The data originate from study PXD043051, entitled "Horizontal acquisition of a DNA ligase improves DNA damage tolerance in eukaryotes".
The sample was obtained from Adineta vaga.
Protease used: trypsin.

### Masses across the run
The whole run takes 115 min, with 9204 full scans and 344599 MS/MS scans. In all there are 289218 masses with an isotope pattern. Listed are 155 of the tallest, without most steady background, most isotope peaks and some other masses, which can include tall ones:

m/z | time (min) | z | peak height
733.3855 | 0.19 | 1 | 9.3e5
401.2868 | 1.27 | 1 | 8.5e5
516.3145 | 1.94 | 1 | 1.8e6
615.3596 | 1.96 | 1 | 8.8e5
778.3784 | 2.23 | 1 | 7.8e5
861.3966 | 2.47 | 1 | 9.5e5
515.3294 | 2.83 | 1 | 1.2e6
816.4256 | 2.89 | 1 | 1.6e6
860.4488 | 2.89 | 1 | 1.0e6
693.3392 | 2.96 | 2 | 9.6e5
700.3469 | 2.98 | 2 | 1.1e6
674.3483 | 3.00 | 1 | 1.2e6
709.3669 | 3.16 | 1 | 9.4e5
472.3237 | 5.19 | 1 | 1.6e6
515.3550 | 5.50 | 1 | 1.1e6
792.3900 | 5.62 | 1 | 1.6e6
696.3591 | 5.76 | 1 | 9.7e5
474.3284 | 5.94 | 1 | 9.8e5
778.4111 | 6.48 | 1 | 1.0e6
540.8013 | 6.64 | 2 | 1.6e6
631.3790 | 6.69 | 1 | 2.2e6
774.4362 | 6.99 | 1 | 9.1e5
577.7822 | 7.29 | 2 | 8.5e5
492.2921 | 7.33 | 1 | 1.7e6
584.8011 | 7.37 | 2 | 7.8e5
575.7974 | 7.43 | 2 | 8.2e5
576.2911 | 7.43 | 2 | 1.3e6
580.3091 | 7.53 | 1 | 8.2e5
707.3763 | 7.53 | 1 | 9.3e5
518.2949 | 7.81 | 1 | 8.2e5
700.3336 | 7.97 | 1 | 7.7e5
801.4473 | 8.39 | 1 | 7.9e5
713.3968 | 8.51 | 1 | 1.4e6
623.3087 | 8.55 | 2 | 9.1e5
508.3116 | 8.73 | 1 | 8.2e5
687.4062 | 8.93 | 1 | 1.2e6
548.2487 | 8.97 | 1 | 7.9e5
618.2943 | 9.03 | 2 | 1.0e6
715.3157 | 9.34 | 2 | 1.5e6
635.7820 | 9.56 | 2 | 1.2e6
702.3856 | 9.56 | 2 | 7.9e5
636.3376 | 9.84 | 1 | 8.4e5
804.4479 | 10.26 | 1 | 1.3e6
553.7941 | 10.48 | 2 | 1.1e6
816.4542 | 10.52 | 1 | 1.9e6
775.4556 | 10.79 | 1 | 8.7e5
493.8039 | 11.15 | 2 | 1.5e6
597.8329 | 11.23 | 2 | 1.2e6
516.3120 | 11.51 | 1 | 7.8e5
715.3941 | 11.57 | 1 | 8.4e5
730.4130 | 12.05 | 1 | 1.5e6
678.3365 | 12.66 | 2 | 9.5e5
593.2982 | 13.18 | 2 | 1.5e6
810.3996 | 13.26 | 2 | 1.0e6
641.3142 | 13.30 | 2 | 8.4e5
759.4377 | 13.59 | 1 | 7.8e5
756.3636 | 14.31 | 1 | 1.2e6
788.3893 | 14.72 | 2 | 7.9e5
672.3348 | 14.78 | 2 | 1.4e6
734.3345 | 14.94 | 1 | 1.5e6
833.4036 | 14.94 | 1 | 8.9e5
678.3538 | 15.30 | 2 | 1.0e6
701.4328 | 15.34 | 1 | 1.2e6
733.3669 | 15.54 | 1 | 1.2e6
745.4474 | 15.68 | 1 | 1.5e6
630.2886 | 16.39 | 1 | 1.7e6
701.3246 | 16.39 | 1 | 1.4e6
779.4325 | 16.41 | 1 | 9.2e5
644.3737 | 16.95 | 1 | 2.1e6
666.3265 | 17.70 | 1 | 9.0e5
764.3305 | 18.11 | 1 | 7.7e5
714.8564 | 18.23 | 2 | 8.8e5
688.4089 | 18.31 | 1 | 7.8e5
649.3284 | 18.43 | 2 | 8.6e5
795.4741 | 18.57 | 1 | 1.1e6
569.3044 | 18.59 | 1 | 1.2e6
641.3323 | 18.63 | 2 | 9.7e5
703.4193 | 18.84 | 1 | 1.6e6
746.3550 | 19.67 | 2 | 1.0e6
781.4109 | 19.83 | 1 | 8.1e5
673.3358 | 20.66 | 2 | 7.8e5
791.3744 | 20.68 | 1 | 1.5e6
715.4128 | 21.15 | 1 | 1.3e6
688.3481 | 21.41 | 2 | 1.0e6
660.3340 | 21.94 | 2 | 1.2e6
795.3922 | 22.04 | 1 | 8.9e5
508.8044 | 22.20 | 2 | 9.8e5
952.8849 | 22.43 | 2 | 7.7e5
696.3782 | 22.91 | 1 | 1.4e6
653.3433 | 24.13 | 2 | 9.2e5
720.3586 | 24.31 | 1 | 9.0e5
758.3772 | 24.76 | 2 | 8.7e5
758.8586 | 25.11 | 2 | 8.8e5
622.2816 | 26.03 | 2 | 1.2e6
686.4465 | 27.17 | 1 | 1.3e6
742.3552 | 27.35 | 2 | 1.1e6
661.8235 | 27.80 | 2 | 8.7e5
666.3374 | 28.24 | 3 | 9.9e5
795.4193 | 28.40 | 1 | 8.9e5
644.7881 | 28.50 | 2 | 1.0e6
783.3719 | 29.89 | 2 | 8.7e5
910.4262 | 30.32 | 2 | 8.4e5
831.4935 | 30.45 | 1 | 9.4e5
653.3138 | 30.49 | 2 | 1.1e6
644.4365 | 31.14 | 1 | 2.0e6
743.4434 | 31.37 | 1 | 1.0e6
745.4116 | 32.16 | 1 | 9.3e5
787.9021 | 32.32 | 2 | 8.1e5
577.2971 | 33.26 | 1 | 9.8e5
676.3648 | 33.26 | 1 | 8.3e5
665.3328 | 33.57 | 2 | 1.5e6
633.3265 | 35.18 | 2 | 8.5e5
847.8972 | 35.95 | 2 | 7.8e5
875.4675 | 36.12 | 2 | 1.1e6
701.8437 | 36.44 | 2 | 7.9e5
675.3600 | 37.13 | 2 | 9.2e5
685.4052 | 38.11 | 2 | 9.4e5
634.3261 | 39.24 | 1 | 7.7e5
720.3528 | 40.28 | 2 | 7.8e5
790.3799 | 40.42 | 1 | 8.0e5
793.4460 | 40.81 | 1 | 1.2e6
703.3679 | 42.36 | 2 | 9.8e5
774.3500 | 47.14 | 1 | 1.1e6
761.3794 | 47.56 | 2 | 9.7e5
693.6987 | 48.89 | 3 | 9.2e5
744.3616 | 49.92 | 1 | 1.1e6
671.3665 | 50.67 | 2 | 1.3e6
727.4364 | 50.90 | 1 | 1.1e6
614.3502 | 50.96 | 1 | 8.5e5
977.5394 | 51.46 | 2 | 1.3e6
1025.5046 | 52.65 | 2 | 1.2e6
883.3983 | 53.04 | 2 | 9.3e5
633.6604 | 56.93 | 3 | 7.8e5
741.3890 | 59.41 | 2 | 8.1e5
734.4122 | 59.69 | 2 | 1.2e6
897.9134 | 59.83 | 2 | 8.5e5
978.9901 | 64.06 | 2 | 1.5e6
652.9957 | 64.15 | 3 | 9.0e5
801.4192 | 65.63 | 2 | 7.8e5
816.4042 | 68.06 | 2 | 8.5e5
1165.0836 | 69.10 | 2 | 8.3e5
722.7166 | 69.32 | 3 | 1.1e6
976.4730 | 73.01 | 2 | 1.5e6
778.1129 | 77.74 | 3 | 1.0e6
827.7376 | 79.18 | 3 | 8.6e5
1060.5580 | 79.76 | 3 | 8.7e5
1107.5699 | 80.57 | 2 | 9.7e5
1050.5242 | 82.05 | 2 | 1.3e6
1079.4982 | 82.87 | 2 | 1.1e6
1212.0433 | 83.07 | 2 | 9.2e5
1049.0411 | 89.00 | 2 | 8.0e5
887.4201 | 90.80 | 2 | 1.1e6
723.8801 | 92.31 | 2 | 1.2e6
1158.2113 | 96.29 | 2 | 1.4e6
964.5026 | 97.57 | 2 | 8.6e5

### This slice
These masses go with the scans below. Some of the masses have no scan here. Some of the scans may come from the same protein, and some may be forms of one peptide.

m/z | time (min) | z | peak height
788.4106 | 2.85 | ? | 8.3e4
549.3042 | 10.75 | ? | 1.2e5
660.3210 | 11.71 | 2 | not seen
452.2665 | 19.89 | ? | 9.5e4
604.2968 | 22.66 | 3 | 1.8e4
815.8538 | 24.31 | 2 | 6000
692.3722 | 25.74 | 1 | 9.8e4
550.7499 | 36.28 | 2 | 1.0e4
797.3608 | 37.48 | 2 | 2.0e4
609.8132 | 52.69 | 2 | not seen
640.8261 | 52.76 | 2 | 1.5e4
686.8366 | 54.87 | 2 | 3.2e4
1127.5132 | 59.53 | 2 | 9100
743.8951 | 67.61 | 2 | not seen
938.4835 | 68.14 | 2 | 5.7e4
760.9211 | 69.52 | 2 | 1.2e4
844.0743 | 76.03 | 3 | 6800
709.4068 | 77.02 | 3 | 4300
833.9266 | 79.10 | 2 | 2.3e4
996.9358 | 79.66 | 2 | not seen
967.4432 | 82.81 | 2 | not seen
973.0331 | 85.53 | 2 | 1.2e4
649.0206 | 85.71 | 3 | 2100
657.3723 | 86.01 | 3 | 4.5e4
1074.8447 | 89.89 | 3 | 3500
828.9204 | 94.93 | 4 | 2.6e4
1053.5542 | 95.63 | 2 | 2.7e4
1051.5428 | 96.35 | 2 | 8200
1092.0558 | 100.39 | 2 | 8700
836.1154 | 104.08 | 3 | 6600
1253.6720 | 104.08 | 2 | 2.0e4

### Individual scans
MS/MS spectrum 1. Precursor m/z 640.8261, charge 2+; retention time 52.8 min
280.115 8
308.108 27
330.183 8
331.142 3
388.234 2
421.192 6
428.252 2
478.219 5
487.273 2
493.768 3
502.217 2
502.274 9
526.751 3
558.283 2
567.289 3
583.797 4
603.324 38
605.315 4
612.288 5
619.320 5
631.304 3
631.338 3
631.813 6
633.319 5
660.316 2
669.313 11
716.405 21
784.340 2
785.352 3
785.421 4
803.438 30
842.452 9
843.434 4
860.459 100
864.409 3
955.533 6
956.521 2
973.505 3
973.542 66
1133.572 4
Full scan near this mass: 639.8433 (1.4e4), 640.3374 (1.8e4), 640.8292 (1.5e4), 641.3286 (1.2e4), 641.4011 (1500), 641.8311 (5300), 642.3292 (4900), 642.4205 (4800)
First choice: FC[+57.0215]LGSLTNVNR, probability 0.99
Source protein: Mothers against decapentaplegic homolog (XAT740_LOCUS33736, A0A815KNT1, Adineta ricciae)
Peak labels: y(3)+ = 388.234; y(4)+ = 502.274; y(5)+ = 603.324; y(6)+ = 716.405; y(7)+ = 803.438; y(8)+ = 860.459; y(9)+ = 973.542; y(9)++ = 487.273; y(10)+ = 1133.572; y(10)++ = 567.289; b(2)+ = 308.108; b(3)+ = 421.192; b(4)+ = 478.219; y(7)-H2O+ = 785.421; y(8)-H2O+ = 842.452; y(8)-NH3+ = 843.434; y(9)-H2O+ = 955.533; y(9)-NH3+ = 956.521; y(10)-H2O++ = 558.283; b(6)-H2O+ = 660.316; a(2)+ = 280.115; parent-H2O++ = 631.813; internal C[+57.0215]LG = 331.142; internal LTNV = 428.252

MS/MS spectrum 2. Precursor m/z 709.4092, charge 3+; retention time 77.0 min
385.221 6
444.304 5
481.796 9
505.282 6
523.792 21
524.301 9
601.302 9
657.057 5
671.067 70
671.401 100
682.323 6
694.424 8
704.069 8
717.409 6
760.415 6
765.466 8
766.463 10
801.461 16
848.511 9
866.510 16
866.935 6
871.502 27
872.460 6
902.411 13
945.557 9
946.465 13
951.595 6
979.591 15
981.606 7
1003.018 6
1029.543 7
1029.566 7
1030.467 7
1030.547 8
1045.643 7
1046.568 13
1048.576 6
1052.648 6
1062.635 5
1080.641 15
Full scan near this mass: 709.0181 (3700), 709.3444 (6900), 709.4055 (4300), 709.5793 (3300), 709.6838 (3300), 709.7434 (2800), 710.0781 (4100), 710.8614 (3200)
First choice: DIRPLVATLTPTAFVDLQR, probability 0.90
Source protein: RING-type domain-containing protein (XAT740_LOCUS9536, A0A814BMC7, Adineta ricciae)
Peak labels: y(9)+ = 1046.568; y(9)++ = 523.792; y(16)++ = 871.502; y(18)+++ = 671.067; b(3)+ = 385.221; b(6)+ = 694.424; b(7)+ = 765.466; b(8)+ = 866.510; b(9)+ = 979.591; b(10)+ = 1080.641; y(6)-NH3+ = 760.415; y(9)-NH3+ = 1029.543; b(8)-H2O+ = 848.511; b(9)-NH3++ = 481.796; b(10)-H2O+ = 1062.635; a(10)+ = 1052.648; y(18)+++ M+1 = 671.401; y(9)-NH3+ M+1 = 1030.547

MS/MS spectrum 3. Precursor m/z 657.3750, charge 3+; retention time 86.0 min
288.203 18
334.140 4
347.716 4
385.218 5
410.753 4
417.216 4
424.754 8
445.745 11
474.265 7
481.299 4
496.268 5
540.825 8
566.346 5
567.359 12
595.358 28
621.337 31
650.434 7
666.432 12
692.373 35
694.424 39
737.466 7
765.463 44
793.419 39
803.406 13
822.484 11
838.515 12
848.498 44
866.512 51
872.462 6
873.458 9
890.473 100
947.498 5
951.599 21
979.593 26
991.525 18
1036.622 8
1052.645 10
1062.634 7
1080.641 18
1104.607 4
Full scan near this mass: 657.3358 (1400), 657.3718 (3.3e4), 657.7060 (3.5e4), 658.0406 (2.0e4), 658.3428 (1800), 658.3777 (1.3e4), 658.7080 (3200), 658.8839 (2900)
Relative to scan 2, the neutral mass is about 156.10 Da lighter. Shared peaks include scan 2's b(3)+, b(6)+, b(7)+, b(8)+, b(9)+ and b(10)+. Shifted by that mass: that scan's y(9)+ to 890.473 (y(8)+ here).
First choice: DIRPLVATLTPTAFVDLQ, probability 0.99
Source protein: RING-type domain-containing protein (XAT740_LOCUS9536, A0A814BMC7, Adineta ricciae)
Peak labels: y(4)+ = 474.265; y(5)+ = 621.337; y(6)+ = 692.373; y(7)+ = 793.419; y(8)+ = 890.473; y(9)+ = 991.525; y(10)+ = 1104.607; b(3)+ = 385.218; b(5)+ = 595.358; b(6)+ = 694.424; b(6)++ = 347.716; b(7)+ = 765.463; b(8)+ = 866.512; b(9)+ = 979.593; b(10)+ = 1080.641; b(10)++ = 540.825; y(8)-H2O+ = 872.462; b(8)-H2O+ = 848.498; b(8)-H2O++ = 424.754; b(9)-H2O++ = 481.299; b(10)-H2O+ = 1062.634; a(5)+ = 567.359; a(6)+ = 666.432; a(7)+ = 737.466; a(8)+ = 838.515; a(9)+ = 951.599; a(10)+ = 1052.645; internal PTAF = 417.216

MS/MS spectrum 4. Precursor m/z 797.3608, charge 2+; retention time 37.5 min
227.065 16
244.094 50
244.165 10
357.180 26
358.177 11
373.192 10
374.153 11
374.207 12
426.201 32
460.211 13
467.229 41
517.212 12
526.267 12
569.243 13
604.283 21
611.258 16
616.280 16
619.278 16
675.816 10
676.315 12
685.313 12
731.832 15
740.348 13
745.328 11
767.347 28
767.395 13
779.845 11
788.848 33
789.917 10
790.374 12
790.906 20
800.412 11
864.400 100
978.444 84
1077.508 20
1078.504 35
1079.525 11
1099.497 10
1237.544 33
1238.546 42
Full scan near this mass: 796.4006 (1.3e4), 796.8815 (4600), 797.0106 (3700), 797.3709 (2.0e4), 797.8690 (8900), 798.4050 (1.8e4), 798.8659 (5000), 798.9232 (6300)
First choice: DQIC[+57.0215]VNPYHYER, probability 0.99
Source protein: Mothers against decapentaplegic homolog (XAT740_LOCUS33736, A0A815KNT1, Adineta ricciae)
Peak labels: y(3)+ = 467.229; y(4)+ = 604.283; y(5)+ = 767.347; y(6)+ = 864.400; y(7)+ = 978.444; y(8)+ = 1077.508; y(9)+ = 1237.544; y(9)++ = 619.278; y(10)++ = 675.816; b(2)+ = 244.094; b(3)+ = 357.180; b(4)+ = 517.212; b(5)+ = 616.280; b(2)-NH3+ = 227.065; parent-NH3++ = 788.848; internal IC[+57.0215]V = 373.192; y(10)++ M+1 = 676.315; y(9)+ M+1 = 1238.546

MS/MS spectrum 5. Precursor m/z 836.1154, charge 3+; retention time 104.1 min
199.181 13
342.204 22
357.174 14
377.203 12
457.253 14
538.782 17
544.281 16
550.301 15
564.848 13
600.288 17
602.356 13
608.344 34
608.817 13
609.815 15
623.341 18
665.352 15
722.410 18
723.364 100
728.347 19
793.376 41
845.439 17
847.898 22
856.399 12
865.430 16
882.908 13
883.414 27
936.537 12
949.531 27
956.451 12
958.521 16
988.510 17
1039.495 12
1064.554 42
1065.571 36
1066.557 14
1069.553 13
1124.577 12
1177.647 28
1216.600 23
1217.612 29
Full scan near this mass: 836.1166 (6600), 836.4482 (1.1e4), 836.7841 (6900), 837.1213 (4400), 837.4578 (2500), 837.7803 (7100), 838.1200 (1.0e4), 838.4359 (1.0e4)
First choice: EVLFLNELEEILDIIDSQVFK, probability 0.99
Source protein: a variant or close relative of Peptidase S59 domain-containing protein (IZO911_LOCUS31945, A0A815AWD2, Adineta steineri)
Peak labels: y(5)+ = 608.344; y(6)+ = 723.364; y(8)+ = 949.531; y(9)+ = 1064.554; y(10)+ = 1177.647; b(3)+ = 342.204; b(5)+ = 602.356; b(7)+ = 845.439; b(8)+ = 958.521; b(10)+ = 1216.600; b(9)-H2O+ = 1069.553; internal LNE = 357.174; b(10)+ M+1 = 1217.612

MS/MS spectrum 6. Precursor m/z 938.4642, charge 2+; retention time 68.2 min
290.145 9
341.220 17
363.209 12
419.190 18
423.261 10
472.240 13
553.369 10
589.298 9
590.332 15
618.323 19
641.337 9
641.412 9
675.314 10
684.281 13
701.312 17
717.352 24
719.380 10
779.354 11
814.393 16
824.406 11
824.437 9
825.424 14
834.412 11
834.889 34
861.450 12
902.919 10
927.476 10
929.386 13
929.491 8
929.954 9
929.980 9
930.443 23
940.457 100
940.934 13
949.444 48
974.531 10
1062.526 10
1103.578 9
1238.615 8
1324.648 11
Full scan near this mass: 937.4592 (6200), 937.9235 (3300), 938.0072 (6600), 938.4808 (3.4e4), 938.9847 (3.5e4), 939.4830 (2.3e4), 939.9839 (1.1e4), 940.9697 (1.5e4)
First choice: TQLENDLLTMQAVEDR, probability 0.99
Source protein: RIMS-binding protein 2 (EDS130_LOCUS17911, A0A814L8P6, Adineta ricciae)
Peak labels: y(2)+ = 290.145; y(3)+ = 419.190; y(5)+ = 589.298; y(6)+ = 717.352; y(8)+ = 949.444; y(9)+ = 1062.526; b(4)+ = 472.240; b(6)+ = 701.312; b(7)+ = 814.393; b(8)+ = 927.476; b(6)-NH3+ = 684.281; parent-NH3++ = 929.954

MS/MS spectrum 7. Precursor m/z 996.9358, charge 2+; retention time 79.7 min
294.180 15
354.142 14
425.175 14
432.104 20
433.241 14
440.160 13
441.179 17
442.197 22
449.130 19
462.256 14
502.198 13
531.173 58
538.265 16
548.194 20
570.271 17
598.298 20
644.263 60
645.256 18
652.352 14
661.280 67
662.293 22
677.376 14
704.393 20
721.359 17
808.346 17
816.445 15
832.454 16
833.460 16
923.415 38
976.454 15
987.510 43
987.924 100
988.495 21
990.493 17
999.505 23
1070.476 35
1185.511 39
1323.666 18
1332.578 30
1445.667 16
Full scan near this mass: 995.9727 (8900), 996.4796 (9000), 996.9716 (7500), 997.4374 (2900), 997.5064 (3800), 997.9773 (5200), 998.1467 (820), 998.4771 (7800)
First choice: QC[+57.0215]C[+57.0215]VIFDFSDC[+57.0215]VSDLK, probability 0.99
Source protein: Peptidase S59 domain-containing protein (IZO911_LOCUS31945, A0A815AWD2, Adineta steineri)
Peak labels: y(4)+ = 462.256; y(6)+ = 721.359; y(8)+ = 923.415; y(9)+ = 1070.476; y(10)+ = 1185.511; y(11)+ = 1332.578; y(12)+ = 1445.667; b(3)+ = 449.130; b(4)+ = 548.194; b(5)+ = 661.280; b(6)+ = 808.346; b(3)-NH3+ = 432.104; b(4)-NH3+ = 531.173; b(5)-NH3+ = 644.263; parent-H2O++ = 987.924

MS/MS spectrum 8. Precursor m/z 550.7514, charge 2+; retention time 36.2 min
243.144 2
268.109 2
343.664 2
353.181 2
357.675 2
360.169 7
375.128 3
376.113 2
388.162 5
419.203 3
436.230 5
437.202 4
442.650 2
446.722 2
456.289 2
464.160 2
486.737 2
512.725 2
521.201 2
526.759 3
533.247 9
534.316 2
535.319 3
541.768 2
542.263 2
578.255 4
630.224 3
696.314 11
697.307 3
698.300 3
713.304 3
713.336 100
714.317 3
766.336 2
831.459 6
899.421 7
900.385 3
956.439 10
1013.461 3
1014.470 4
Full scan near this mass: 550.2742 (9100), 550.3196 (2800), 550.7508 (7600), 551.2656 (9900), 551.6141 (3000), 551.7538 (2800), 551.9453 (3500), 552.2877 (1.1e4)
First choice: SGGWYNNFR, probability 0.95
Source protein: Uncharacterized protein (BJG266_LOCUS37333, A0A815KEI4, Adineta steineri)
Peak labels: y(3)+ = 436.230; y(5)+ = 713.336; y(6)+ = 899.421; y(7)+ = 956.439; y(8)+ = 1013.461; b(4)+ = 388.162; y(3)-NH3+ = 419.203; y(4)-NH3+ = 533.247; y(5)-NH3+ = 696.314; a(4)+ = 360.169

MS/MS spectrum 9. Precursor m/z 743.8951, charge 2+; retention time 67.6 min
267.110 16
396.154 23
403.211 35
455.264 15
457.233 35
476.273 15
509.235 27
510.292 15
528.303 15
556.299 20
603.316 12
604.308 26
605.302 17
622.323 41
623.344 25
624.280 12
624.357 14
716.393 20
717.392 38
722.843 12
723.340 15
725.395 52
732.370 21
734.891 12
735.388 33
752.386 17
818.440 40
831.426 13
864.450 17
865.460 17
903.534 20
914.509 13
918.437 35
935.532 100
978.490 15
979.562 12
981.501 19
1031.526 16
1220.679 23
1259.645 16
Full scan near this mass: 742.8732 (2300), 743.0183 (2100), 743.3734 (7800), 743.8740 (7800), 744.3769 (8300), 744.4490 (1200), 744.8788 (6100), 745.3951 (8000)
First choice: HEEILLEFESLK, probability 0.99
Source protein: RIMS-binding protein 2 (EDS130_LOCUS17911, A0A814L8P6, Adineta ricciae)
Peak labels: y(4)+ = 476.273; y(5)+ = 623.344; y(6)+ = 752.386; y(7)+ = 865.460; y(10)+ = 1220.679; b(2)+ = 267.110; b(3)+ = 396.154; b(4)+ = 509.235; b(5)+ = 622.323; b(7)+ = 864.450; b(5)-H2O+ = 604.308; b(6)-H2O+ = 717.392; b(10)-H2O++ = 605.302; parent-H2O++ = 734.891; parent-NH3++ = 735.388

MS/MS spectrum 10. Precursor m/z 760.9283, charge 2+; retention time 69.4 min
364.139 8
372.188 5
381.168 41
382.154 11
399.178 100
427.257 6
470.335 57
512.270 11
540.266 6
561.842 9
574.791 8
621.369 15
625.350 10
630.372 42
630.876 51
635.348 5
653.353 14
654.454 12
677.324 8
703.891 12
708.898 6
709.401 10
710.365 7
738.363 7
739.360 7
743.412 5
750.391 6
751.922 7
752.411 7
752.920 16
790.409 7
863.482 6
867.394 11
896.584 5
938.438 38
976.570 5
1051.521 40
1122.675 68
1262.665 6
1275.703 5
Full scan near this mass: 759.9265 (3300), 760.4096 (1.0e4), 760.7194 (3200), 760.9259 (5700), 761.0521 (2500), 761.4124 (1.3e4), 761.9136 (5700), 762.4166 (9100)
First choice: NFHPELEALPLLK, probability 0.99
Source protein: Peptidase S59 domain-containing protein (IZO911_LOCUS31945, A0A815AWD2, Adineta steineri)
Peak labels: y(4)+ = 470.335; y(6)+ = 654.454; y(8)+ = 896.584; y(10)+ = 1122.675; y(10)++ = 561.842; y(11)++ = 630.372; b(3)+ = 399.178; b(6)+ = 738.363; b(7)+ = 867.394; b(8)+ = 938.438; b(9)+ = 1051.521; b(10)++ = 574.791; y(11)-H2O++ = 621.369; b(3)-H2O+ = 381.168; b(3)-NH3+ = 382.154; a(6)+ = 710.365; parent-H2O++ = 751.922; parent-NH3++ = 752.411; internal LEAL = 427.257; internal PELEA = 540.266; internal PELEAL = 653.353; y(11)++ M+1 = 630.876

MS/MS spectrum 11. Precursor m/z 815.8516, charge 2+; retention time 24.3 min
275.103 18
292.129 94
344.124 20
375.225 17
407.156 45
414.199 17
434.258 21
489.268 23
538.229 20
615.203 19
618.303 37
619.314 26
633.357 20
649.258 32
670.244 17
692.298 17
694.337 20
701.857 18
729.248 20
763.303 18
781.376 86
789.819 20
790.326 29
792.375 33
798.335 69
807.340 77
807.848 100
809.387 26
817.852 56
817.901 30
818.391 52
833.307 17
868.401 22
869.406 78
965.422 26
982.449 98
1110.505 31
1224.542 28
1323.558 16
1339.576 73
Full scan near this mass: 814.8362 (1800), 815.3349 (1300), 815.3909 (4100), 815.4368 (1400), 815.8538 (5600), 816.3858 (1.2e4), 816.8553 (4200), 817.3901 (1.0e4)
First choice: YQDNQNSYENDIK, probability 0.99
Source protein: RIMS-binding protein 2 (EDS130_LOCUS17911, A0A814L8P6, Adineta ricciae)
Peak labels: y(3)+ = 375.225; y(4)+ = 489.268; y(5)+ = 618.303; y(6)+ = 781.376; y(7)+ = 868.401; y(8)+ = 982.449; y(9)+ = 1110.505; y(10)+ = 1224.542; y(11)+ = 1339.576; b(2)+ = 292.129; b(3)+ = 407.156; b(5)+ = 649.258; b(6)+ = 763.303; y(8)-NH3+ = 965.422; b(2)-NH3+ = 275.103; b(7)-NH3+ = 833.307; parent-NH3++ = 807.340; parent-NH3++ M+1 = 807.848

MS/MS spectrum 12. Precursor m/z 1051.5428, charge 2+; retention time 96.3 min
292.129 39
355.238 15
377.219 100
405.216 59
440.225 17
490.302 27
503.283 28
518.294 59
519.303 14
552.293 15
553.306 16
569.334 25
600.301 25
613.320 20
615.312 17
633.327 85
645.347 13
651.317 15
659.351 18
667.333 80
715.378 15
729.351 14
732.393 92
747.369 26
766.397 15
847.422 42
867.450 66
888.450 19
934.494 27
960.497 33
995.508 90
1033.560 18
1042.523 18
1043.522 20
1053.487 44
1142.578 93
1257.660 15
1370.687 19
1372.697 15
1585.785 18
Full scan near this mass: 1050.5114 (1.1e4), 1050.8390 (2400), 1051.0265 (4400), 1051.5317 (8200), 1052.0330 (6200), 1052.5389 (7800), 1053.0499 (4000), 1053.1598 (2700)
First choice: AYGLLDVDLFQTVDLYEK, probability 0.99
Source protein: Calponin-homology (CH) domain-containing protein (EDS130_LOCUS21838, A0A814UYK4, Adineta ricciae)
Peak labels: y(5)+ = 667.333; y(6)+ = 766.397; y(7)+ = 867.450; y(8)+ = 995.508; y(9)+ = 1142.578; y(11)+ = 1370.687; y(16)++ = 934.494; b(3)+ = 292.129; b(4)+ = 405.216; b(5)+ = 518.294; b(6)+ = 633.327; b(7)+ = 732.393; b(8)+ = 847.422; b(9)+ = 960.497; b(6)-H2O+ = 615.312; a(4)+ = 377.219; a(5)+ = 490.302; parent-H2O++ = 1042.523

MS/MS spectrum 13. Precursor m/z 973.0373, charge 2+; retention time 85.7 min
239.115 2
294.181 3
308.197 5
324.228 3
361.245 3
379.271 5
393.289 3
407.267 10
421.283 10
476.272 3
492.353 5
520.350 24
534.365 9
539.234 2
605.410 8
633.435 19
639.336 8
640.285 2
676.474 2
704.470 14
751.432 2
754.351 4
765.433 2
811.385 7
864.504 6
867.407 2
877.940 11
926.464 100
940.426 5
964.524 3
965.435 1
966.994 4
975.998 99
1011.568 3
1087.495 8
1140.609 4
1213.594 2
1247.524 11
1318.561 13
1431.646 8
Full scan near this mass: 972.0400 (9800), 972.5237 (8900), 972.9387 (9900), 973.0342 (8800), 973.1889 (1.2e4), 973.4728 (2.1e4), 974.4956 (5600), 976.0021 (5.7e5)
First choice: THWNTNIITLTYNLLK, probability 0.90
Source protein: Peptidase S59 domain-containing protein (IZO911_LOCUS31945, A0A815AWD2, Adineta steineri)
Peak labels: y(6)+ = 751.432; y(7)+ = 864.504; b(2)+ = 239.115; b(4)+ = 539.234; b(5)+ = 640.285; b(7)+ = 867.407; b(11)-H2O++ = 639.336; parent-NH3++ = 964.524

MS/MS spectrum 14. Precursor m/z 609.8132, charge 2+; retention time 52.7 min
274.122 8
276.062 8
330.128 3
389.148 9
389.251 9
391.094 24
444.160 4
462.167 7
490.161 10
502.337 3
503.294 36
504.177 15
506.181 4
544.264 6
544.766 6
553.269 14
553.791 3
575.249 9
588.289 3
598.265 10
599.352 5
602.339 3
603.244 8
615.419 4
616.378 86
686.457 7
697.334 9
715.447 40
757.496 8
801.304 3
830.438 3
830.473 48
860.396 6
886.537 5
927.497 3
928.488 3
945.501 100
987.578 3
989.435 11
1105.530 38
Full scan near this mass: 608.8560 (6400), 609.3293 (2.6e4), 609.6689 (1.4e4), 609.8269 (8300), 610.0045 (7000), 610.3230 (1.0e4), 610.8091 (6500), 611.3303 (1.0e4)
First choice: LC[+57.0215]DDVLNTLR, probability 0.99
Source protein: Peptidase S59 domain-containing protein (IZO911_LOCUS31945, A0A815AWD2, Adineta steineri)
Peak labels: y(3)+ = 389.251; y(4)+ = 503.294; y(5)+ = 616.378; y(6)+ = 715.447; y(7)+ = 830.473; y(8)+ = 945.501; y(9)+ = 1105.530; y(9)++ = 553.269; b(2)+ = 274.122; b(3)+ = 389.148; b(4)+ = 504.177; b(5)+ = 603.244; y(5)-NH3+ = 599.352; y(8)-H2O+ = 927.497; y(9)-H2O++ = 544.264; a(5)+ = 575.249; internal C[+57.0215]D = 276.062; internal DDV = 330.128; internal C[+57.0215]DD = 391.094; internal C[+57.0215]DDV = 490.161; y(9)-H2O++ M+1 = 544.766

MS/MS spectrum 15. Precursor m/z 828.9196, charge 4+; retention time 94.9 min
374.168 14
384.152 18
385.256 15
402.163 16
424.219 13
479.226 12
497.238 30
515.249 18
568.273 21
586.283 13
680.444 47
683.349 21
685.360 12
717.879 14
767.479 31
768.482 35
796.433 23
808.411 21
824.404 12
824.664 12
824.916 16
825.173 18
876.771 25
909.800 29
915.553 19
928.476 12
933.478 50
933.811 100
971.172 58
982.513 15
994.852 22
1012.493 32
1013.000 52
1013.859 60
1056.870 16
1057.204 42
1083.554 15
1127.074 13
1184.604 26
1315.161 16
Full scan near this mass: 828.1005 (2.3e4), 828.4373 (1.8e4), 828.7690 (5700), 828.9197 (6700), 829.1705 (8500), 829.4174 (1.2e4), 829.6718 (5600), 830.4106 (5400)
First choice: unassigned

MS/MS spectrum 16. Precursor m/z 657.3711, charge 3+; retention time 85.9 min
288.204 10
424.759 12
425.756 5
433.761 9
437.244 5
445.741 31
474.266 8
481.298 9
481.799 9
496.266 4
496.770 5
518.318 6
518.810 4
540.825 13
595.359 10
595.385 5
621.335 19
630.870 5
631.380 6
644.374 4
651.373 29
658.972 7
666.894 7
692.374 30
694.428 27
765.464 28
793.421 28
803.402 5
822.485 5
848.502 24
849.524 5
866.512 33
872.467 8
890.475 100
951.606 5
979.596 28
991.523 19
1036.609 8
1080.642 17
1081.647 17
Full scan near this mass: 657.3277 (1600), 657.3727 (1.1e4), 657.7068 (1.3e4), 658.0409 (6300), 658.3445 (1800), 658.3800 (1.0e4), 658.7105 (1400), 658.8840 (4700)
The same precursor as scan 3 and at about the same time. Recurring here: scan 3's b(10)+, b(10)++, y(4)+, y(5)+, y(6)+, y(7)+, y(8)+ and y(9)+.
First choice: DIRPLVATLTPTAFVDLQ, probability 0.99
Source protein: RING-type domain-containing protein (XAT740_LOCUS9536, A0A814BMC7, Adineta ricciae)
Peak labels: y(4)+ = 474.266; y(5)+ = 621.335; y(6)+ = 692.374; y(7)+ = 793.421; y(8)+ = 890.475; y(9)+ = 991.523; b(5)+ = 595.359; b(6)+ = 694.428; b(7)+ = 765.464; b(8)+ = 866.512; b(8)++ = 433.761; b(9)+ = 979.596; b(10)+ = 1080.642; b(10)++ = 540.825; y(8)-H2O+ = 872.467; b(8)-H2O+ = 848.502; b(8)-H2O++ = 424.759; b(9)-H2O++ = 481.298; b(9)-NH3++ = 481.799; b(12)-H2O++ = 630.870; b(13)-NH3++ = 666.894; a(9)+ = 951.606; parent-H2O+++ = 651.373; internal PLVATL = 595.385; b(10)+ M+1 = 1081.647

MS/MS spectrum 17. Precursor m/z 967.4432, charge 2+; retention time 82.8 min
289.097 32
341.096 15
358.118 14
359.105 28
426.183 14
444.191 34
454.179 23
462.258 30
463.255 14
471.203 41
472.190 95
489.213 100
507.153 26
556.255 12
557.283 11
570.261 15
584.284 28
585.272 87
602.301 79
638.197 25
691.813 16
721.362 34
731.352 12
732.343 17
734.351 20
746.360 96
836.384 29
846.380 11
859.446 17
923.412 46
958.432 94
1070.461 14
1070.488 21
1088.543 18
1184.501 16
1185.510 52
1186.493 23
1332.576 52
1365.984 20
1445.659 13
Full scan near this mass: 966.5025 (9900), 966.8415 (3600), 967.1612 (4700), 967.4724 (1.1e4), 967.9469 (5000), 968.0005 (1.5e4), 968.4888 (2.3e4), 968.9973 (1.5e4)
First choice: QC[+71.0371]SVIFDFSDC[+57.0215]VSDLK, probability 0.70
Source protein: a variant or close relative of Peptidase S59 domain-containing protein (IZO911_LOCUS31945, A0A815AWD2, Adineta steineri), if the peptide is right
Peak labels: y(4)+ = 462.258; y(6)+ = 721.362; y(7)+ = 836.384; y(8)+ = 923.412; y(9)+ = 1070.488; y(10)+ = 1185.510; y(11)+ = 1332.576; y(12)+ = 1445.659; b(4)+ = 489.213; b(5)+ = 602.301; b(4)-H2O+ = 471.203; b(4)-NH3+ = 472.190; b(5)-H2O+ = 584.284; b(5)-NH3+ = 585.272; b(6)-H2O+ = 731.352; b(6)-NH3+ = 732.343; b(7)-H2O+ = 846.380; parent-H2O++ = 958.432

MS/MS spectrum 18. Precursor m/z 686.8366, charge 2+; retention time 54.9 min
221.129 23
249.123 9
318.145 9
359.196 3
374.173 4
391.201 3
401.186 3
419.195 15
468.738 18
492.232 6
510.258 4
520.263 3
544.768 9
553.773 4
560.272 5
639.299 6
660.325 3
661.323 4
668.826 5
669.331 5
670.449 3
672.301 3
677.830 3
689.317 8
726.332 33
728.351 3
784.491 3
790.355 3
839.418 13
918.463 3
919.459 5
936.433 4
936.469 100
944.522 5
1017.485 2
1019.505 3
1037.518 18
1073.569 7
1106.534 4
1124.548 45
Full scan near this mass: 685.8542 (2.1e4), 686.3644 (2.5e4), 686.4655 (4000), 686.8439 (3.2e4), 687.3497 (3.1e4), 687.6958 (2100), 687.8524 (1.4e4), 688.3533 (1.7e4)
First choice: TFSTPISFDETK, probability 0.99
Source protein: RING-type domain-containing protein (XAT740_LOCUS9536, A0A814BMC7, Adineta ricciae)
Peak labels: y(4)+ = 492.232; y(5)+ = 639.299; y(6)+ = 726.332; y(7)+ = 839.418; y(8)+ = 936.469; y(8)++ = 468.738; y(9)+ = 1037.518; y(10)+ = 1124.548; b(2)+ = 249.123; y(3)-H2O+ = 359.196; y(8)-H2O+ = 918.463; y(9)-H2O+ = 1019.505; y(9)-H2O++ = 510.258; y(10)-H2O+ = 1106.534; y(10)-H2O++ = 553.773; b(3)-H2O+ = 318.145; b(4)-H2O+ = 419.195; a(2)+ = 221.129; parent-H2O++ = 677.830; internal PISFD = 560.272; internal PISFDE = 689.317

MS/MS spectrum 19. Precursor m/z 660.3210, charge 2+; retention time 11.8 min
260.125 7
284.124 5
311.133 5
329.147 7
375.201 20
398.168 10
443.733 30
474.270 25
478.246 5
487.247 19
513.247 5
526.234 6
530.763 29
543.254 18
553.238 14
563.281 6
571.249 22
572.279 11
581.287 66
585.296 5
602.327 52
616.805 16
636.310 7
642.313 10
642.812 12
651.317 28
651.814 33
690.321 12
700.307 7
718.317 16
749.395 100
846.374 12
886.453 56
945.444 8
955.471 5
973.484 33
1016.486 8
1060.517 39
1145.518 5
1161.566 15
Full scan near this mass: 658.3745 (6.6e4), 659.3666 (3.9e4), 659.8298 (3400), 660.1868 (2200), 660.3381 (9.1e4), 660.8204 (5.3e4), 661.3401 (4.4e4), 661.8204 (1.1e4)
First choice: SATSSHFQVAER, probability 0.99
Source protein: Peptidase S59 domain-containing protein (IZO911_LOCUS31945, A0A815AWD2, Adineta steineri)
Peak labels: y(3)+ = 375.201; y(4)+ = 474.270; y(5)+ = 602.327; y(6)+ = 749.395; y(7)+ = 886.453; y(7)++ = 443.733; y(8)+ = 973.484; y(8)++ = 487.247; y(9)+ = 1060.517; y(9)++ = 530.763; y(10)+ = 1161.566; y(10)++ = 581.287; y(11)++ = 616.805; b(3)+ = 260.125; b(6)+ = 571.249; b(7)+ = 718.317; b(8)+ = 846.374; b(9)+ = 945.444; b(10)+ = 1016.486; b(11)+ = 1145.518; y(5)-NH3+ = 585.296; y(8)-H2O+ = 955.471; y(8)-H2O++ = 478.246; y(10)-H2O++ = 572.279; b(4)-H2O+ = 329.147; b(6)-H2O+ = 553.238; b(7)-H2O+ = 700.307; a(6)+ = 543.254; a(7)+ = 690.321; parent-H2O++ = 651.317; parent-NH3++ = 651.814

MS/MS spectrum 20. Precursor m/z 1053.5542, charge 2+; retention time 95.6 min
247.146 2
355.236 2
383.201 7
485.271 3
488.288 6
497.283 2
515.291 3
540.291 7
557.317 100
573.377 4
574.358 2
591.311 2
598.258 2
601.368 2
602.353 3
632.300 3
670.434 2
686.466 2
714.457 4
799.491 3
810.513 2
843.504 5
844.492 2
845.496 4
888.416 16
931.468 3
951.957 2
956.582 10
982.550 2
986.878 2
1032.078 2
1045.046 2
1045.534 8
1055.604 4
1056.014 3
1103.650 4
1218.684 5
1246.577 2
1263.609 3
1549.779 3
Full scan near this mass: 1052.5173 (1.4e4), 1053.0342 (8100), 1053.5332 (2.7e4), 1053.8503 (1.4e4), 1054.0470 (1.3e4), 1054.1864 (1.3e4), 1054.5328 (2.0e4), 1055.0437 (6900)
First choice: FVLQLLELFDSEDPRER, probability 0.99
Source protein: Peptidase S59 domain-containing protein (IZO911_LOCUS31945, A0A815AWD2, Adineta steineri)
Peak labels: y(4)+ = 557.317; y(7)+ = 888.416; y(10)+ = 1263.609; y(10)++ = 632.300; b(2)+ = 247.146; b(4)+ = 488.288; b(5)+ = 601.368; b(6)+ = 714.457; b(7)+ = 843.504; b(8)+ = 956.582; b(9)+ = 1103.650; b(10)+ = 1218.684; b(13)+ = 1549.779; y(4)-NH3+ = 540.291; y(10)-NH3+ = 1246.577; a(5)+ = 573.377; a(6)+ = 686.466; parent-NH3++ = 1045.046; internal LQL = 355.236

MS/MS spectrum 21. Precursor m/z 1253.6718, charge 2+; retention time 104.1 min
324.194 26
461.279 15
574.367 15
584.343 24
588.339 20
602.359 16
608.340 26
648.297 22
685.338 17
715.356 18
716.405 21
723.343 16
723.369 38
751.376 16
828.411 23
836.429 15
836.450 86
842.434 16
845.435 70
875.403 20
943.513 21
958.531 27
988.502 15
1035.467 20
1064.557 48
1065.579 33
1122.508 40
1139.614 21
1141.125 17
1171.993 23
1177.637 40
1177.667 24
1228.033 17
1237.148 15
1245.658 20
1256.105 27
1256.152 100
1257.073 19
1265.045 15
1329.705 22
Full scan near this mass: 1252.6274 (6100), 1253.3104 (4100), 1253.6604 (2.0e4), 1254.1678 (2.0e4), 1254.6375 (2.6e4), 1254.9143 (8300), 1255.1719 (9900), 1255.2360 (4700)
The same neutral mass as scan 5, at another charge and at about the same time. The peaks in common include scan 5's b(5)+, b(7)+, b(8)+, y(5)+, y(6)+, y(9)+ and y(10)+.
First choice: EVLFLNELEEILDIIDSQVFK, probability 0.99
Source protein: a variant or close relative of Peptidase S59 domain-containing protein (IZO911_LOCUS31945, A0A815AWD2, Adineta steineri)
Peak labels: y(5)+ = 608.340; y(6)+ = 723.369; y(7)+ = 836.450; y(9)+ = 1064.557; y(10)+ = 1177.637; y(19)++ = 1139.614; b(5)+ = 602.359; b(6)+ = 716.405; b(7)+ = 845.435; b(8)+ = 958.531; b(11)+ = 1329.705; b(3)-H2O+ = 324.194; b(5)-H2O+ = 584.343; b(7)-NH3+ = 828.411

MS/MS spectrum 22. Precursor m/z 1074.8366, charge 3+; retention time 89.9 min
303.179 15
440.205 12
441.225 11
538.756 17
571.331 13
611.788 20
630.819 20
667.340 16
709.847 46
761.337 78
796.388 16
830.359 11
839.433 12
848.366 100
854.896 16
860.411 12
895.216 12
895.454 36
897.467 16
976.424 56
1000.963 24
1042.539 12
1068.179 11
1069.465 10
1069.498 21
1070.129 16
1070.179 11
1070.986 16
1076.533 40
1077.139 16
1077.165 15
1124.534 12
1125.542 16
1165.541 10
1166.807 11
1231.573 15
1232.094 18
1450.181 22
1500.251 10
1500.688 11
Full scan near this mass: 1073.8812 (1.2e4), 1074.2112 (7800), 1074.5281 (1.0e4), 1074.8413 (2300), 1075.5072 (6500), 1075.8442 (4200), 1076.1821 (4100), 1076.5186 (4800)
First choice: LYYIGGEVFAEC[+57.0215]LSDSPVFVQSPSC[+57.0215]NQR, probability 0.90
Source protein: Mothers against decapentaplegic homolog (XAT740_LOCUS33736, A0A815KNT1, Adineta ricciae)
Peak labels: y(2)+ = 303.179; y(6)+ = 761.337; y(7)+ = 848.366; y(8)+ = 976.424; y(10)++ = 611.788; y(12)++ = 709.847; b(6)+ = 667.340; b(7)+ = 796.388; b(8)+ = 895.454; b(9)+ = 1042.539; y(7)-H2O+ = 830.359

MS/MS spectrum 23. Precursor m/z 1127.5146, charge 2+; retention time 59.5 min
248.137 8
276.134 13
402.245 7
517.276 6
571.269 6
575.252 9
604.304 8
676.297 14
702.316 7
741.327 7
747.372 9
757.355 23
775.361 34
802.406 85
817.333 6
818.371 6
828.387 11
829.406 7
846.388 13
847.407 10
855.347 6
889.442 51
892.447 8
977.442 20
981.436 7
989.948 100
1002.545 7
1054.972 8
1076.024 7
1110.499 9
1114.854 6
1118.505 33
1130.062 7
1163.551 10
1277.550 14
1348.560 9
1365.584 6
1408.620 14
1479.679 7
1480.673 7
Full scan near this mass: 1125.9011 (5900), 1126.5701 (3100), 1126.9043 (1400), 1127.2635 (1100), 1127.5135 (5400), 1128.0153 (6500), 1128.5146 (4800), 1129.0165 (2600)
First choice: FQPDSTVAMDC[+57.0215]LSPTSDQPR as its M+2 isotope, probability 0.55
Source protein: Mothers against decapentaplegic homolog (XAT740_LOCUS33736, A0A815KNT1, Adineta ricciae), if the peptide is right
Peak labels: b(2)+ = 276.134; b(5)+ = 575.252; b(6)+ = 676.297; b(7)+ = 775.361; b(8)+ = 846.388; b(9)+ = 977.442; b(12)+ = 1365.584; b(7)-H2O+ = 757.355; b(8)-H2O+ = 828.387; b(12)-NH3+ = 1348.560; a(2)+ = 248.137; a(7)+ = 747.372

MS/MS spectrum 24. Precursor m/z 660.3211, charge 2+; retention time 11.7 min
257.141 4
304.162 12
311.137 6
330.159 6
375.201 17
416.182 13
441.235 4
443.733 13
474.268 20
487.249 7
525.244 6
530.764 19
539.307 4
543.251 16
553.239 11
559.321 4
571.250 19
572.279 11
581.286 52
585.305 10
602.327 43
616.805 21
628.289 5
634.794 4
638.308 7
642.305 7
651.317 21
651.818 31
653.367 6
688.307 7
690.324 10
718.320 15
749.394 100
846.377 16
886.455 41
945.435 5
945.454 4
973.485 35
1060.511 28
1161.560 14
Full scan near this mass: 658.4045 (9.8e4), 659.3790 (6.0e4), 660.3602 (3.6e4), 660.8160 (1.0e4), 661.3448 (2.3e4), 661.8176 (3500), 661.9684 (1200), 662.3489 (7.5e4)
The same precursor as scan 19 and at about the same time. The peaks in common include that scan's y(7)++, y(8)+, y(8)++, y(9)+, y(9)++, y(10)+, y(10)++ and y(11)++.
First choice: SATSSHFQVAER, probability 0.99
Source protein: Peptidase S59 domain-containing protein (IZO911_LOCUS31945, A0A815AWD2, Adineta steineri)
Peak labels: y(2)+ = 304.162; y(3)+ = 375.201; y(4)+ = 474.268; y(5)+ = 602.327; y(6)+ = 749.394; y(7)+ = 886.455; y(7)++ = 443.733; y(8)+ = 973.485; y(8)++ = 487.249; y(9)+ = 1060.511; y(9)++ = 530.764; y(10)+ = 1161.560; y(10)++ = 581.286; y(11)++ = 616.805; b(6)+ = 571.250; b(7)+ = 718.320; b(8)+ = 846.377; b(9)+ = 945.435; y(5)-NH3+ = 585.305; y(10)-H2O++ = 572.279; b(5)-H2O+ = 416.182; b(6)-H2O+ = 553.239; a(6)+ = 543.251; a(7)+ = 690.324; parent-H2O++ = 651.317; parent-NH3++ = 651.818

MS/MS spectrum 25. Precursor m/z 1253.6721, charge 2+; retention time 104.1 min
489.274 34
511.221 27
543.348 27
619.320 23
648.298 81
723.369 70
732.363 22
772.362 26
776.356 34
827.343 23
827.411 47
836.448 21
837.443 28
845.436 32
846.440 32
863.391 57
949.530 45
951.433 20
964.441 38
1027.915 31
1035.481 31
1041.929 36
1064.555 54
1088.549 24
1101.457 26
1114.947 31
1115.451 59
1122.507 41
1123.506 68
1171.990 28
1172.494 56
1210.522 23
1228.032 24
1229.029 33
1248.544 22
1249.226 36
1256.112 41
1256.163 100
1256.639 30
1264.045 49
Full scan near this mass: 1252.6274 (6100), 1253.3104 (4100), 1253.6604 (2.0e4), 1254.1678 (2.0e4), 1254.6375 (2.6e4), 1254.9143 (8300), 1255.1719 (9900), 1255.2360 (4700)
Same precursor as scan 21 and at about the same time. Shared peaks include scan 21's b(7)+, y(6)+, y(7)+ and y(9)+.
First choice: EVLFLNELEEILDIIDSQVFK, probability 0.90
Source protein: a variant or close relative of Peptidase S59 domain-containing protein (IZO911_LOCUS31945, A0A815AWD2, Adineta steineri)
Peak labels: y(6)+ = 723.369; y(7)+ = 836.448; y(8)+ = 949.530; y(9)+ = 1064.555; b(4)+ = 489.274; b(7)+ = 845.436; b(7)+ M+1 = 846.440

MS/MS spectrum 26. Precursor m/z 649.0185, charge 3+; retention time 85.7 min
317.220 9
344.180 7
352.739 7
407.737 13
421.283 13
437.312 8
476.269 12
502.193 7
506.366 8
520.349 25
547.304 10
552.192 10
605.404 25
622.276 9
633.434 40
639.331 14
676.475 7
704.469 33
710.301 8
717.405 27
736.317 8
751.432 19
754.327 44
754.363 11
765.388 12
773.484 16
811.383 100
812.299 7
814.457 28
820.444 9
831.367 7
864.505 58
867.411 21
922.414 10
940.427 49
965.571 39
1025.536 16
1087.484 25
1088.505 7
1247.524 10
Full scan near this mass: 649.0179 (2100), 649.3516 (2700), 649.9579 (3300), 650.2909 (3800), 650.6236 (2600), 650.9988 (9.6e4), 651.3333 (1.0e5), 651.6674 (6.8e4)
Same neutral mass as scan 13, in a different charge state and at about the same time. Recurring here: that scan's b(7)+, y(6)+ and y(7)+.
First choice: THWNTNIITLTYNLLK, probability 0.90
Source protein: Peptidase S59 domain-containing protein (IZO911_LOCUS31945, A0A815AWD2, Adineta steineri)
Peak labels: y(6)+ = 751.432; y(7)+ = 864.505; y(8)+ = 965.571; b(6)+ = 754.327; b(7)+ = 867.411; b(5)-H2O+ = 622.276; b(6)-H2O+ = 736.317; b(11)-H2O++ = 639.331

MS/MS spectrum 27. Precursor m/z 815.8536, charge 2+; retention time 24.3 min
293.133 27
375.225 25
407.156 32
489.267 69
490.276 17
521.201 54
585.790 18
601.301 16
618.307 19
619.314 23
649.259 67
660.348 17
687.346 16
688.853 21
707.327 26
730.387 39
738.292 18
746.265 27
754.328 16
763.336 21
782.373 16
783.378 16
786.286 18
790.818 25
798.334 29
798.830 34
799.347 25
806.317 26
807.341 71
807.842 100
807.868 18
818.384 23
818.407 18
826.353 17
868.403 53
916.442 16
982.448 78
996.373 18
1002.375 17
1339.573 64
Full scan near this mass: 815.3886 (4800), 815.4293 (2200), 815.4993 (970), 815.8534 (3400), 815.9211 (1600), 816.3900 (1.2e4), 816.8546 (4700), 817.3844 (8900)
Same precursor as scan 11 and at about the same time. The peaks in common include scan 11's b(3)+, b(5)+, y(3)+, y(4)+, y(5)+, y(7)+, y(8)+ and y(11)+.
First choice: YQDNQNSYENDIK, probability 0.99
Source protein: RIMS-binding protein 2 (EDS130_LOCUS17911, A0A814L8P6, Adineta ricciae)
Peak labels: y(3)+ = 375.225; y(4)+ = 489.267; y(5)+ = 618.307; y(7)+ = 868.403; y(8)+ = 982.448; y(11)+ = 1339.573; b(3)+ = 407.156; b(4)+ = 521.201; b(5)+ = 649.259; b(6)-NH3+ = 746.265; b(8)-NH3+ = 996.373; parent-NH3++ = 807.341; parent-NH3++ M+1 = 807.842

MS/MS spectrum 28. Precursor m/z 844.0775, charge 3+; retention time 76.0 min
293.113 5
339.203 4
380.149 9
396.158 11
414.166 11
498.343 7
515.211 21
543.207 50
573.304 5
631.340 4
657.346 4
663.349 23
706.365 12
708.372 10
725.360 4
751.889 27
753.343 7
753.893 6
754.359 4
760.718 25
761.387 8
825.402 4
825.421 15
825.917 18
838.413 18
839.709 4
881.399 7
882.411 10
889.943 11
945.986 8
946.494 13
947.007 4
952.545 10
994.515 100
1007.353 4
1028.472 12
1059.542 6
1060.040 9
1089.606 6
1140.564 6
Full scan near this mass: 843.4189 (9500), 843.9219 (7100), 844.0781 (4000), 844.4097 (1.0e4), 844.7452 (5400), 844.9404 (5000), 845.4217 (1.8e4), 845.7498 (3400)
First choice: YSYEPLQFSPNDHPEVELPLR, probability 0.99
Source protein: RIMS-binding protein 2 (EDS130_LOCUS17911, A0A814L8P6, Adineta ricciae)
Peak labels: y(4)+ = 498.343; y(8)+ = 952.545; y(9)+ = 1089.606; y(12)++ = 708.372; y(13)++ = 751.889; y(14)++ = 825.421; y(16)++ = 945.986; y(17)++ = 994.515; y(18)+++ = 706.365; y(19)++ = 1140.564; y(19)+++ = 760.718; b(3)+ = 414.166; b(4)+ = 543.207; b(6)+ = 753.343; b(7)+ = 881.399; b(8)+ = 1028.472; b(3)-H2O+ = 396.158; a(4)+ = 515.211; parent-NH3+++ = 838.413; internal YE = 293.113; internal PLQ = 339.203; internal PLQFS = 573.304; y(14)++ M+1 = 825.917; y(16)++ M+1 = 946.494

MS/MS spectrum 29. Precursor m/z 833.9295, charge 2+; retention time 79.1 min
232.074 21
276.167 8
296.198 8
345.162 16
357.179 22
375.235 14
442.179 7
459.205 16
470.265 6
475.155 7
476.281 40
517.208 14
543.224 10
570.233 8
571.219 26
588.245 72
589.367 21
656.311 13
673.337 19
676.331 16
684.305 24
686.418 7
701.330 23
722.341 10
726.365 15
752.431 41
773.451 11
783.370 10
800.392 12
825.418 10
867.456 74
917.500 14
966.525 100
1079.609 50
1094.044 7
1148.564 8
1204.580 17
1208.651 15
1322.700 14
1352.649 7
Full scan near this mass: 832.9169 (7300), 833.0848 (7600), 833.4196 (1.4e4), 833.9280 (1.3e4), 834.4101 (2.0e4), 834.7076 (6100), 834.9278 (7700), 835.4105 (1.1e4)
First choice: AC[+57.0215]LNEIVDYITVTR, probability 0.99
Source protein: Peptidase S59 domain-containing protein (IZO911_LOCUS31945, A0A815AWD2, Adineta steineri)
Peak labels: y(2)+ = 276.167; y(3)+ = 375.235; y(4)+ = 476.281; y(5)+ = 589.367; y(6)+ = 752.431; y(7)+ = 867.456; y(8)+ = 966.525; y(9)+ = 1079.609; y(10)+ = 1208.651; y(11)+ = 1322.700; b(2)+ = 232.074; b(3)+ = 345.162; b(4)+ = 459.205; b(5)+ = 588.245; b(6)+ = 701.330; b(7)+ = 800.392; b(4)-NH3+ = 442.179; b(5)-H2O+ = 570.233; b(5)-NH3+ = 571.219; b(6)-NH3+ = 684.305; b(7)-NH3+ = 783.370; a(6)+ = 673.337; parent-NH3++ = 825.418; internal LNE = 357.179; internal C[+57.0215]LNE = 517.208

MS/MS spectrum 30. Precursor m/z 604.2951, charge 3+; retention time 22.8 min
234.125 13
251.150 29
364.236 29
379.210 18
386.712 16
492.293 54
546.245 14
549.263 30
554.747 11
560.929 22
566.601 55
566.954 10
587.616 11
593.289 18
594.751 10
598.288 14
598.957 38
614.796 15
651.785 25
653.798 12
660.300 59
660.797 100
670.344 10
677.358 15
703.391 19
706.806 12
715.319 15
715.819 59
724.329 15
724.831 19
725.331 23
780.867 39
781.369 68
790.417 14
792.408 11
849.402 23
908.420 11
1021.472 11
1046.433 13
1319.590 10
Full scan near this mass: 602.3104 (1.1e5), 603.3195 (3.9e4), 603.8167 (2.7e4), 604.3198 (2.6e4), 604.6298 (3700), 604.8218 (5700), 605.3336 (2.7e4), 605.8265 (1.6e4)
First choice: LHIQPNSNDDKWSEK, probability 0.99
Source protein: a variant or close relative of Mothers against decapentaplegic homolog (XAT740_LOCUS33736, A0A815KNT1, Adineta ricciae)
Peak labels: y(4)+ = 549.263; y(5)+ = 677.358; y(8)+ = 1021.472; y(9)++ = 554.747; y(11)+ = 1319.590; y(11)++ = 660.300; y(12)++ = 724.329; y(13)++ = 780.867; y(14)++ = 849.402; y(14)+++ = 566.601; b(2)+ = 251.150; b(3)+ = 364.236; b(4)+ = 492.293; b(6)+ = 703.391; b(7)+ = 790.417; y(9)-NH3++ = 546.245; y(11)-NH3++ = 651.785; y(12)-H2O++ = 715.319; y(12)-NH3++ = 715.819; b(7)-H2O++ = 386.712; parent-H2O+++ = 598.288; internal HIQ = 379.210; y(12)++ M+1 = 724.831; y(12)++ M+2 = 725.331; y(13)++ M+1 = 781.369

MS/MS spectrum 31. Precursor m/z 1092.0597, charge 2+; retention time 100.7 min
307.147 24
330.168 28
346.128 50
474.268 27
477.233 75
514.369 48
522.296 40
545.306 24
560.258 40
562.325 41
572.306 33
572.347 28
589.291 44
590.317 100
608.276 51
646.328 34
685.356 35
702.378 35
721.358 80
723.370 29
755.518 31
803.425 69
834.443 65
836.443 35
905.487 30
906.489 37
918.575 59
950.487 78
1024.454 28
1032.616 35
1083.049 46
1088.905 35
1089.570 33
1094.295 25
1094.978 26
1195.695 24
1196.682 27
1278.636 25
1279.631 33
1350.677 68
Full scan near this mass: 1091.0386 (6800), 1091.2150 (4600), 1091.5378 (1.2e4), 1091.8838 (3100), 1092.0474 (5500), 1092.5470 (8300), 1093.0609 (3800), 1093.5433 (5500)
First choice: FSLEIMLANDVFTLDDALR, probability 0.99
Source protein: RING-type domain-containing protein (XAT740_LOCUS9536, A0A814BMC7, Adineta ricciae)
Peak labels: y(4)+ = 474.268; y(5)+ = 589.291; y(6)+ = 702.378; y(7)+ = 803.425; y(8)+ = 950.487; y(11)+ = 1278.636; b(4)+ = 477.233; b(5)+ = 590.317; b(6)+ = 721.358; b(7)+ = 834.443; b(8)+ = 905.487; y(6)-NH3+ = 685.356; y(13)-NH3++ = 723.370; b(5)-H2O+ = 572.306; a(5)+ = 562.325; parent-H2O++ = 1083.049; internal SLE = 330.168; y(11)+ M+1 = 1279.631

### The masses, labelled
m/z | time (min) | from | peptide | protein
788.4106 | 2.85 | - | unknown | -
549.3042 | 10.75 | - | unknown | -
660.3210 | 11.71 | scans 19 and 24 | SATSSHFQVAER | Peptidase S59 domain-containing protein (A0A815AWD2)
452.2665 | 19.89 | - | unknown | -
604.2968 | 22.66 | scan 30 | LHIQPNSNDDKWSEK | a variant or close relative of Mothers against decapentaplegic homolog (A0A815KNT1)
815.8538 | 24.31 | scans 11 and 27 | YQDNQNSYENDIK | RIMS-binding protein 2 (A0A814L8P6)
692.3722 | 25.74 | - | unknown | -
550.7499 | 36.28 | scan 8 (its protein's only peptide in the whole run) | SGGWYNNFR | Uncharacterized protein (A0A815KEI4) (rests on one peptide)
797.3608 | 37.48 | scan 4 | DQIC[+57.0215]VNPYHYER | Mothers against decapentaplegic homolog (A0A815KNT1)
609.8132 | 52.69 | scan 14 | LC[+57.0215]DDVLNTLR | Peptidase S59 domain-containing protein (A0A815AWD2)
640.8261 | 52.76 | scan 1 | FC[+57.0215]LGSLTNVNR | Mothers against decapentaplegic homolog (A0A815KNT1)
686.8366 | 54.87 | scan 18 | TFSTPISFDETK | RING-type domain-containing protein (A0A814BMC7)
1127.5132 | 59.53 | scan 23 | FQPDSTVAMDC[+57.0215]LSPTSDQPR as its M+2 isotope (uncertain) | Mothers against decapentaplegic homolog (A0A815KNT1), if the peptide is right
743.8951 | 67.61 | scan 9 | HEEILLEFESLK | RIMS-binding protein 2 (A0A814L8P6)
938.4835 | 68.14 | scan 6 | TQLENDLLTMQAVEDR | RIMS-binding protein 2 (A0A814L8P6)
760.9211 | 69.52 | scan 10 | NFHPELEALPLLK | Peptidase S59 domain-containing protein (A0A815AWD2)
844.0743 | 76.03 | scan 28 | YSYEPLQFSPNDHPEVELPLR | RIMS-binding protein 2 (A0A814L8P6)
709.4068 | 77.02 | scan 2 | DIRPLVATLTPTAFVDLQR | RING-type domain-containing protein (A0A814BMC7)
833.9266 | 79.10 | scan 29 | AC[+57.0215]LNEIVDYITVTR | Peptidase S59 domain-containing protein (A0A815AWD2)
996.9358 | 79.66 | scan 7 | QC[+57.0215]C[+57.0215]VIFDFSDC[+57.0215]VSDLK | Peptidase S59 domain-containing protein (A0A815AWD2)
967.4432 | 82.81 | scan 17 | QC[+71.0371]SVIFDFSDC[+57.0215]VSDLK (uncertain) | a variant or close relative of Peptidase S59 domain-containing protein (A0A815AWD2), if the peptide is right
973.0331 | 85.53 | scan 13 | THWNTNIITLTYNLLK | Peptidase S59 domain-containing protein (A0A815AWD2)
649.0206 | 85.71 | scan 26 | THWNTNIITLTYNLLK | Peptidase S59 domain-containing protein (A0A815AWD2)
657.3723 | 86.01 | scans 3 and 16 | DIRPLVATLTPTAFVDLQ | RING-type domain-containing protein (A0A814BMC7)
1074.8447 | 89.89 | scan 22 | LYYIGGEVFAEC[+57.0215]LSDSPVFVQSPSC[+57.0215]NQR | Mothers against decapentaplegic homolog (A0A815KNT1)
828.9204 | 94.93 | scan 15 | unknown | -
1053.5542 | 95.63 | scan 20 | FVLQLLELFDSEDPRER | Peptidase S59 domain-containing protein (A0A815AWD2)
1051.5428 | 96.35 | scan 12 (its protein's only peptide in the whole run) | AYGLLDVDLFQTVDLYEK | Calponin-homology (CH) domain-containing protein (A0A814UYK4) (rests on one peptide)
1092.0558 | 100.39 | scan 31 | FSLEIMLANDVFTLDDALR | RING-type domain-containing protein (A0A814BMC7)
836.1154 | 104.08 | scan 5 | EVLFLNELEEILDIIDSQVFK | a variant or close relative of Peptidase S59 domain-containing protein (A0A815AWD2)
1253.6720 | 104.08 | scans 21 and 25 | EVLFLNELEEILDIIDSQVFK | a variant or close relative of Peptidase S59 domain-containing protein (A0A815AWD2)

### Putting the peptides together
- Scans 1, 4, 22 and 30: 4 peptides of Mothers against decapentaplegic homolog (XAT740_LOCUS33736, A0A815KNT1, Adineta ricciae) or of its close relatives. Scan 23 may belong here too.
- Scans 2, 3, 16, 18 and 31: 4 peptides of RING-type domain-containing protein (XAT740_LOCUS9536, A0A814BMC7, Adineta ricciae). These scans cover residues 38-49, 52-70 and 125-143 of its 276 residues.
- Scans 5, 7, 10, 13, 14, 19, 20, 21, 24, 25, 26 and 29: 8 peptides of Peptidase S59 domain-containing protein (IZO911_LOCUS31945, A0A815AWD2, Adineta steineri) or of its close relatives. Scan 17 may belong here too.
- Scans 6, 9, 11, 27 and 28: 4 peptides of RIMS-binding protein 2 (EDS130_LOCUS17911, A0A814L8P6, Adineta ricciae). These scans cover residues 310-322, 399-414, 590-601 and 700-720 of its 1671 residues.